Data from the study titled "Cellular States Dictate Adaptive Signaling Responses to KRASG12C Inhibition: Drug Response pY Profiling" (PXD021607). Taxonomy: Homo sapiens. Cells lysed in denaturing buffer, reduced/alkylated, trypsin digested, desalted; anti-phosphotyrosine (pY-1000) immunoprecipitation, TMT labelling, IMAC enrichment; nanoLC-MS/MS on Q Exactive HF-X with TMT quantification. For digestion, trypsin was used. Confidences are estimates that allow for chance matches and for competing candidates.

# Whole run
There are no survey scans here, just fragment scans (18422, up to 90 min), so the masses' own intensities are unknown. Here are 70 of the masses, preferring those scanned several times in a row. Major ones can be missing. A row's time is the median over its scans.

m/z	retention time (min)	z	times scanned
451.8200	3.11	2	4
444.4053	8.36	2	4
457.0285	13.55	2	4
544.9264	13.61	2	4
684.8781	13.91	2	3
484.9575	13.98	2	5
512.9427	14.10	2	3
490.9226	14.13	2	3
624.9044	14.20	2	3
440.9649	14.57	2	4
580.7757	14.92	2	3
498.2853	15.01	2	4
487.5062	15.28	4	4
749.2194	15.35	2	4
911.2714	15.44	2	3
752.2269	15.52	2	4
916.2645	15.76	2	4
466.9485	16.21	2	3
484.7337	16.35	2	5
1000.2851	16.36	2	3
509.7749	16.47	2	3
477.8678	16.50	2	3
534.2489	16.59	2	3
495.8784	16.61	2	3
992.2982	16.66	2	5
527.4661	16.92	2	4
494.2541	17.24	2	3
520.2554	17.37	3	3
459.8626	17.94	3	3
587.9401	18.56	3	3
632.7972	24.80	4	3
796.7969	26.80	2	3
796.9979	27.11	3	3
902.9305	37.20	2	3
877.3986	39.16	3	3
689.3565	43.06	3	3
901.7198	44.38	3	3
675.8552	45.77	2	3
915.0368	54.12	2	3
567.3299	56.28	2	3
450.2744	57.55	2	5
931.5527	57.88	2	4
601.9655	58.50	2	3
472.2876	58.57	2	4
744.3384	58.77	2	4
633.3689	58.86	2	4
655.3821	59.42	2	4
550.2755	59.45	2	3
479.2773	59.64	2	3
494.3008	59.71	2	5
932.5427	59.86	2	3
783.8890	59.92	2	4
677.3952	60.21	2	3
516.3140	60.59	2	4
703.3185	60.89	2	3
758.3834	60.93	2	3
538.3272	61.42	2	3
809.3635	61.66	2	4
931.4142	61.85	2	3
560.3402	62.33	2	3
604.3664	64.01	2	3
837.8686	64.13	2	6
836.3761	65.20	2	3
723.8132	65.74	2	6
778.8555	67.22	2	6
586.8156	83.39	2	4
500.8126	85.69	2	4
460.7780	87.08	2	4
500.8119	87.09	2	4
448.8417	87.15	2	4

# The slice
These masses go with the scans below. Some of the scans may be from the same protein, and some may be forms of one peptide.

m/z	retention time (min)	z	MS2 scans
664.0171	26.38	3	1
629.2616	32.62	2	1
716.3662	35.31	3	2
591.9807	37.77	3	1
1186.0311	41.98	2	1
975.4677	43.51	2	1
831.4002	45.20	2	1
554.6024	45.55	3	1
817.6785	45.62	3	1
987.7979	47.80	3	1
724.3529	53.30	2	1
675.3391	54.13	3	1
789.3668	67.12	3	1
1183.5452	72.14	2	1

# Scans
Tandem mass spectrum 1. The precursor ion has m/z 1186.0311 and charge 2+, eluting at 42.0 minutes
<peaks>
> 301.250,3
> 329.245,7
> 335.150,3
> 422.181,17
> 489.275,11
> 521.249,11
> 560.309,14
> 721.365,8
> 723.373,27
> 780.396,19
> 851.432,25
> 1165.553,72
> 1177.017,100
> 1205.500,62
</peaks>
Matched peaks: 1177.017 is precursor-NH3++, 1165.553 is b9, 1205.500 is y10, 723.373 is b4, 851.432 is b6, 780.396 is b5, 422.181 is y3, 560.309 is b3, 521.249 is y4, 489.275 is b2, 721.365 is y6, 335.150 is y2
Peptide call: [TMT6plex]-VC[Carbamidomethyl]AYGAQGEGPY[Phospho]SSLVSC[Carbamidomethyl]R with an M+1 precursor
Estimated confidence: 0.65
Other possibilities: [TMT6plex]-VC[Carbamidomethyl]AYGAQGEGPYS[Phospho]SLVSC[Carbamidomethyl]R with an M+1 precursor (prob. 0.30)
Localization is not certain.

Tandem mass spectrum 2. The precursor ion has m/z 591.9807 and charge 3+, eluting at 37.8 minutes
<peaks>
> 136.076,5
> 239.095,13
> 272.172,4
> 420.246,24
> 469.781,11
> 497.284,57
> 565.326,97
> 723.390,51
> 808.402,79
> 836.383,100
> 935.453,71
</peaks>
Matched peaks: 836.383 is b4, 935.453 is b5, 497.284 is y4, 723.390 is y6-NH3, 420.246 is y7++, 469.781 is y8++, 136.076 is Imm-Y, 272.172 is y2
Peptide call: [TMT6plex]-IY[Phospho]SYVVSRPQPR
Estimated confidence: 0.65
Other possibilities: [TMT6plex]-IYSY[Phospho]VVSRPQPR (prob. 0.20)
Localization is not certain.

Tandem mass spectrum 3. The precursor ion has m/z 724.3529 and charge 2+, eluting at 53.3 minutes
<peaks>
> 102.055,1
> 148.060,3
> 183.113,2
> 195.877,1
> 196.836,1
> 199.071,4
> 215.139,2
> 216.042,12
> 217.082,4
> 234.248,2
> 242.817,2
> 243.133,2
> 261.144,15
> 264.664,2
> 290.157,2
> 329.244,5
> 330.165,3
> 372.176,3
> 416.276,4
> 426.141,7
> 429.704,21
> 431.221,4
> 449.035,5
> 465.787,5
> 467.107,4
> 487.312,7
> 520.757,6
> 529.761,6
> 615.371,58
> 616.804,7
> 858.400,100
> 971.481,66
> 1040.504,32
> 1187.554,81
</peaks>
Matched peaks: 858.400 is b5, 1187.554 is b8, 971.481 is b6, 615.371 is b4, 1040.504 is b7-H2O, 261.144 is y2, 216.042 is Imm-Y(ph), 487.312 is b3, 329.244 is b1, 217.082 is internal SE, 199.071 is internal SE-H2O, 416.276 is b2, 148.060 is y1, 372.176 is y3-H2O, 330.165 is internal LSE, 243.133 is y2-H2O, 102.055 is Imm-E
Peptide call: [TMT6plex]-VSAQY[Phospho]LSEIE
Estimated confidence: 0.99

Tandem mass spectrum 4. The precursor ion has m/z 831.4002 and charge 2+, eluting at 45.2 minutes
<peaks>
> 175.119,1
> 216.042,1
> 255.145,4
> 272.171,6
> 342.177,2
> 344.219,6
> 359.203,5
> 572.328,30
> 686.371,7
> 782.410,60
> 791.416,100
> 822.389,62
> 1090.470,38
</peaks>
Matched peaks: 822.389 is precursor-H2O++, 782.410 is precursor-H3PO4++, 1090.470 is y9, 572.328 is b3, 686.371 is b4, 272.171 is y2, 359.203 is y3, 255.145 is y2-NH3, 342.177 is y3-NH3, 175.119 is y1, 216.042 is Imm-Y(ph)
Peptide call: [TMT6plex]-NLDNGGFY[Phospho]ISPR
Estimated confidence: 0.99

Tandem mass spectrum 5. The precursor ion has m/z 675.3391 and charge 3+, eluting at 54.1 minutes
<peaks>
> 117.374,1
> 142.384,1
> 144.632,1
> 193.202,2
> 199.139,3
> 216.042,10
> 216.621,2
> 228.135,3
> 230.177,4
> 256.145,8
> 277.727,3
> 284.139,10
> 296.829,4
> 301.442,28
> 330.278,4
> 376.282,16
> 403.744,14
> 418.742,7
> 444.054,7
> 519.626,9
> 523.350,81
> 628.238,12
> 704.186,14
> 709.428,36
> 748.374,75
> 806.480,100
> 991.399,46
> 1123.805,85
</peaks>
Matched peaks: 806.480 is y4, 523.350 is y2, 748.374 is b5, 991.399 is b6, 709.428 is y3, 376.282 is y1, 403.744 is y4++, 216.042 is Imm-Y(ph), 284.139 is internal PW, 256.145 is internal PW-CO, 228.135 is internal LN
Peptide call: [TMT6plex]-SNSTEY[Phospho]LNPWFK[TMT6plex]
Estimated confidence: 0.99

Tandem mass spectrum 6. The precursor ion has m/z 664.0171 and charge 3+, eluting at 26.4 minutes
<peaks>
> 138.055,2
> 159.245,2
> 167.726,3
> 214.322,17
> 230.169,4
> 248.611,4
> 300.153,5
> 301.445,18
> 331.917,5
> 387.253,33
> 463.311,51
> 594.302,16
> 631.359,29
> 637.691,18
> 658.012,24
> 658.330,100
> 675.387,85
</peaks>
Matched peaks: 658.330 is b7++, 675.387 is y4, 463.311 is y2, 387.253 is b3++, 631.359 is precursor-H3PO4+++, 658.012 is precursor-H2O+++, 594.302 is b6++, 230.169 is cleaved tag
Peptide call: [TMT6plex]-K[TMT6plex]ADGY[Phospho]NQPDSK[TMT6plex]
Estimated confidence: 0.90

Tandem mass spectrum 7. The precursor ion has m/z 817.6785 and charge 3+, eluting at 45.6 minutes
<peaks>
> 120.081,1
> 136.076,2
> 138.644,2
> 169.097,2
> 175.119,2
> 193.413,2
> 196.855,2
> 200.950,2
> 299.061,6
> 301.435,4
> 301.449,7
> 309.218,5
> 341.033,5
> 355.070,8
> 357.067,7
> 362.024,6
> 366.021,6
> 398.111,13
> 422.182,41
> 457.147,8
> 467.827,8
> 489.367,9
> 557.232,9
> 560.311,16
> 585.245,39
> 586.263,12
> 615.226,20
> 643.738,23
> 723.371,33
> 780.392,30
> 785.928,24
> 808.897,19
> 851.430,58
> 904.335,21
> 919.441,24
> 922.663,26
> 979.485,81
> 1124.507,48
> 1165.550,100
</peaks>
Matched peaks: 1165.550 is b9, 979.485 is b7, 851.430 is b6, 422.182 is y3, 723.371 is b4, 780.392 is b5, 560.311 is b3, 398.111 is internal GPY[Phospho], 136.076 is Imm-Y, 175.119 is y1
Peptide call: [TMT6plex]-VC[Carbamidomethyl]AYGAQGEGPY[Phospho]SS[Phospho]LVSC[Carbamidomethyl]R with an M+1 precursor
Estimated confidence: 0.45
Other possibilities: [TMT6plex]-VC[Carbamidomethyl]AYGAQGEGPY[Phospho]S[Phospho]SLVSC[Carbamidomethyl]R with an M+1 precursor (prob. 0.35); [TMT6plex]-VC[Carbamidomethyl]AYGAQGEGPYS[Phospho]S[Phospho]LVSC[Carbamidomethyl]R with an M+1 precursor (prob. 0.05)
Localization is not certain.

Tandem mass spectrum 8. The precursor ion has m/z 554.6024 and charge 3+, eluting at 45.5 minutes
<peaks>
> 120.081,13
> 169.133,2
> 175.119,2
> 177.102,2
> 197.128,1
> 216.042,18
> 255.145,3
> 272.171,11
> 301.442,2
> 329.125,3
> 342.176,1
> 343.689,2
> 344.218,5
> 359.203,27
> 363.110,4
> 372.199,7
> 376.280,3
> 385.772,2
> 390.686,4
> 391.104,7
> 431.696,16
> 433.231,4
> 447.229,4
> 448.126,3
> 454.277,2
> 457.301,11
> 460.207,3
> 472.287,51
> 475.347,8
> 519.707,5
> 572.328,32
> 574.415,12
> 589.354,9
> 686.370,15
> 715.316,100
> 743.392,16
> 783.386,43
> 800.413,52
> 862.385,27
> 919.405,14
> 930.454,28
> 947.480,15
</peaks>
Same neutral mass as scan 4, at another charge and at about the same time. Recurring here: scan 4's b3, b4, y1, y2 and y3.
Matched peaks: 715.316 is y5, 800.413 is b6, 472.287 is y4, 783.386 is b6-NH3, 572.328 is b3, 930.454 is b7-NH3, 862.385 is y6, 359.203 is y3, 216.042 is Imm-Y(ph), 431.696 is y6++, 743.392 is b5, 947.480 is b7, 686.370 is b4, 919.405 is y7, 120.081 is Imm-F, 272.171 is y2, 457.301 is b2, 391.104 is internal FY[Phospho], 363.110 is internal FY[Phospho]-CO, 448.126 is internal GFY[Phospho], 255.145 is y2-NH3, 460.207 is y7++, 175.119 is y1, 454.277 is y4-H2O, 342.176 is y3-NH3
Peptide call: [TMT6plex]-NLDNGGFY[Phospho]ISPR
Estimated confidence: 0.99

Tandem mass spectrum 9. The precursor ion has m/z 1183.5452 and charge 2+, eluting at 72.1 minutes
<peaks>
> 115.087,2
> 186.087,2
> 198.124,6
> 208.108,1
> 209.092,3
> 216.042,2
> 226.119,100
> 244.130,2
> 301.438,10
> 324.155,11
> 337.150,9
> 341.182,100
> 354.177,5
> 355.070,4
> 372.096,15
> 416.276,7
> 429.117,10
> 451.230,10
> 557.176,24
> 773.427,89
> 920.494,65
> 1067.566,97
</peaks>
Matched peaks: 341.182 is y3, 226.119 is y2-H2O, 1067.566 is b7, 773.427 is b5, 920.494 is b6, 557.176 is internal GQY[Phospho]Q, 372.096 is internal QY[Phospho], 324.155 is y3-NH3, 451.230 is y4-H2O, 429.117 is internal GQY[Phospho], 416.276 is b2, 354.177 is internal QPQ, 186.087 is internal GQ, 244.130 is y2, 216.042 is Imm-Y(ph)
Peptide call: [TMT6plex]-SVLEDFFTATEGQY[Phospho]QPQP
Estimated confidence: 0.65
Other possibilities: [TMT6plex]-SVLEDFFTAT[Phospho]EGQYQPQP (prob. 0.15); [TMT6plex]-SVLEDFFT[Phospho]ATEGQYQPQP (prob. 0.10)
Localization is not certain.

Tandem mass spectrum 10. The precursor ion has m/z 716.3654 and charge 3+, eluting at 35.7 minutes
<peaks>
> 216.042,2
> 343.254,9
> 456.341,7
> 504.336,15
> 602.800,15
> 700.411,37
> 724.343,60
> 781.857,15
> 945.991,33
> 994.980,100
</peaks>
Matched peaks: 724.343 is y10++, 700.411 is b4, 781.857 is y11++, 602.800 is y8++, 504.336 is y3, 343.254 is b1, 456.341 is b2, 216.042 is Imm-Y(ph)
Peptide call: [TMT6plex]-LIEDNEY[Phospho]TAREGAK[TMT6plex]
Estimated confidence: 0.85
Other possibilities: [TMT6plex]-LIEDNEYT[Phospho]AREGAK[TMT6plex] (prob. 0.05)
Localization is not certain.

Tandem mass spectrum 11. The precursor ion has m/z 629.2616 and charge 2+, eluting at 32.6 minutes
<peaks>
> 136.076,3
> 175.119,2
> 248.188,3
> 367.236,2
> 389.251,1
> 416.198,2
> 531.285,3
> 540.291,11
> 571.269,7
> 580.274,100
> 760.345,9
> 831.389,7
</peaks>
Matched peaks: 580.274 is precursor-H3PO4++, 136.076 is Imm-Y, 175.119 is y1, 389.251 is y3
Peptide call: [TMT6plex]-DY[Phospho]NS[Phospho]LTR
Estimated confidence: 0.85

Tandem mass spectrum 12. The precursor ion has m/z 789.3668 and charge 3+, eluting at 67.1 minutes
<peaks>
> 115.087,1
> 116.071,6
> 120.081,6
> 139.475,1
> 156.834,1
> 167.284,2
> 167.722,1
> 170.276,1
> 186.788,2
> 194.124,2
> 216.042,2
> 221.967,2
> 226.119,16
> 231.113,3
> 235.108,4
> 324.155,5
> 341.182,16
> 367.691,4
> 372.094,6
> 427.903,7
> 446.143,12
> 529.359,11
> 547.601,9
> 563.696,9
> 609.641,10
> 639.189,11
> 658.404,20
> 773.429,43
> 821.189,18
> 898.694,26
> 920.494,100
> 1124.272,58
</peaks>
Matched peaks: 920.494 is b6, 773.429 is b5, 658.404 is b4, 226.119 is y2-H2O, 341.182 is y3, 529.359 is b3, 116.071 is y1, 372.094 is internal QY[Phospho], 120.081 is Imm-F, 324.155 is y3-NH3, 216.042 is Imm-Y(ph)
Peptide call: [TMT6plex]-SVLEDFFTATEGQY[Phospho]QPQP
Estimated confidence: 0.60
Other possibilities: [TMT6plex]-SVLEDFFT[Phospho]ATEGQYQPQP (prob. 0.15); [TMT6plex]-SVLEDFFTAT[Phospho]EGQYQPQP (prob. 0.10)
Localization is not certain.

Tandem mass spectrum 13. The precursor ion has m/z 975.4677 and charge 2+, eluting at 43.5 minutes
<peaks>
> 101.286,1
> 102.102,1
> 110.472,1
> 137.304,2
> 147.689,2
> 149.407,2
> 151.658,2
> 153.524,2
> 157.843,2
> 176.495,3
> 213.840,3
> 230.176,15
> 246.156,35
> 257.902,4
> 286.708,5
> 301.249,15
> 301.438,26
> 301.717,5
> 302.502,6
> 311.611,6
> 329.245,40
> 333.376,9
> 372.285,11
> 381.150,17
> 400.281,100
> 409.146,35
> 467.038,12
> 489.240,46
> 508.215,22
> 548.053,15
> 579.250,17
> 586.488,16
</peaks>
Matched peaks: 400.281 is b2, 489.240 is y4, 329.245 is b1, 246.156 is y2, 301.249 is a1, 372.285 is a2
Peptide call: [TMT6plex]-VAPGY[Phospho]YTLTADQDAR
Estimated confidence: 0.50
Other possibilities: [TMT6plex]-VAPGYY[Phospho]TLTADQDAR (prob. 0.35)
Localization is not certain.

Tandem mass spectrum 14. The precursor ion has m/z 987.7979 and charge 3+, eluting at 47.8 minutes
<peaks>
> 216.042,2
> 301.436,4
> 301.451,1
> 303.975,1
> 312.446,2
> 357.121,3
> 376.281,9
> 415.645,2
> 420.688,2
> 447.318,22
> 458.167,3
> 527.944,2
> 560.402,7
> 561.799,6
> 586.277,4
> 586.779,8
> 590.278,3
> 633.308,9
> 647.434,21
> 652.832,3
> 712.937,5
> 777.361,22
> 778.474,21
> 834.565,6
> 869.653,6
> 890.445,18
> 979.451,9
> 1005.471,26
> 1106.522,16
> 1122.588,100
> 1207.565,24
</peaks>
Matched peaks: 1122.588 is y8, 1005.471 is b9, 1207.565 is b11, 777.361 is b7, 447.318 is y2, 778.474 is y5, 647.434 is y4, 890.445 is b8, 1106.522 is b10, 633.308 is b5, 376.281 is y1, 560.402 is y3, 561.799 is y8++
Peptide call: [TMT6plex]-GGSSDSGIDTTLYTSS[Phospho]PSC[Carbamidomethyl]MSLAK[TMT6plex] with an M+1 precursor
Estimated confidence: 0.45
Other possibilities: [TMT6plex]-GGSSDSGIDTTLY[Phospho]TSSPSC[Carbamidomethyl]MSLAK[TMT6plex] with an M+1 precursor (prob. 0.25); [TMT6plex]-GGSSDSGIDTTLYT[Phospho]SSPSC[Carbamidomethyl]MSLAK[TMT6plex] with an M+1 precursor (prob. 0.15); [TMT6plex]-GGSSDSGIDTTLYTS[Phospho]SPSC[Carbamidomethyl]MSLAK[TMT6plex] with an M+1 precursor (prob. 0.10)
Localization is not certain.

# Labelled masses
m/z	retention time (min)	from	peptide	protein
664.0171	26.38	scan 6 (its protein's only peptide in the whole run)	[TMT6plex]-K[TMT6plex]ADGY[Phospho]NQPDSK[TMT6plex]	HNRNPR (or a close relative) (rests on one peptide)
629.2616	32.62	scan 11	[TMT6plex]-DY[Phospho]NS[Phospho]LTR	ITGB4
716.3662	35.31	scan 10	[TMT6plex]-LIEDNEY[Phospho]TAREGAK[TMT6plex] (site uncertain)	LCK
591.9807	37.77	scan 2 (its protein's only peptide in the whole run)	[TMT6plex]-IY[Phospho]SYVVSRPQPR (site uncertain)	FAF2 (rests on one peptide)
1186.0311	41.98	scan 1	[TMT6plex]-VC[Carbamidomethyl]AYGAQGEGPY[Phospho]SSLVSC[Carbamidomethyl]R with an M+1 precursor (site uncertain)	ITGB4
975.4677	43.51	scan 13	[TMT6plex]-VAPGY[Phospho]YTLTADQDAR (site uncertain)	ITGB4
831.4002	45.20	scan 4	[TMT6plex]-NLDNGGFY[Phospho]ISPR	LCK
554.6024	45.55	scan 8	[TMT6plex]-NLDNGGFY[Phospho]ISPR	LCK
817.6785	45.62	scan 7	[TMT6plex]-VC[Carbamidomethyl]AYGAQGEGPY[Phospho]SS[Phospho]LVSC[Carbamidomethyl]R with an M+1 precursor (site uncertain)	ITGB4
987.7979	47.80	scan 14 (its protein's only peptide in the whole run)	[TMT6plex]-GGSSDSGIDTTLYTSS[Phospho]PSC[Carbamidomethyl]MSLAK[TMT6plex] with an M+1 precursor (site uncertain)	SIPA1L3 (rests on one peptide)
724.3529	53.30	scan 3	[TMT6plex]-VSAQY[Phospho]LSEIE	FLOT1
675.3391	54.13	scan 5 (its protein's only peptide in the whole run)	[TMT6plex]-SNSTEY[Phospho]LNPWFK[TMT6plex]	ADAM22 (rests on one peptide)
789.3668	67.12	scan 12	[TMT6plex]-SVLEDFFTATEGQY[Phospho]QPQP (site uncertain)	LCK
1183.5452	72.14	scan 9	[TMT6plex]-SVLEDFFTATEGQY[Phospho]QPQP (site uncertain)	LCK

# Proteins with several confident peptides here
- Scans 1, 7, 11 and 13: 3 peptides of Integrin beta-4 (ITGB4, P16144). These scans cover residues 916-930, 1196-1214 and 1491-1497 of its 1822 residues.
- Scans 4, 8, 9, 10 and 12: 3 peptides of Tyrosine-protein kinase Lck (LCK, P06239). These scans cover residues 185-196, 388-401 and 492-509 of its 509 residues.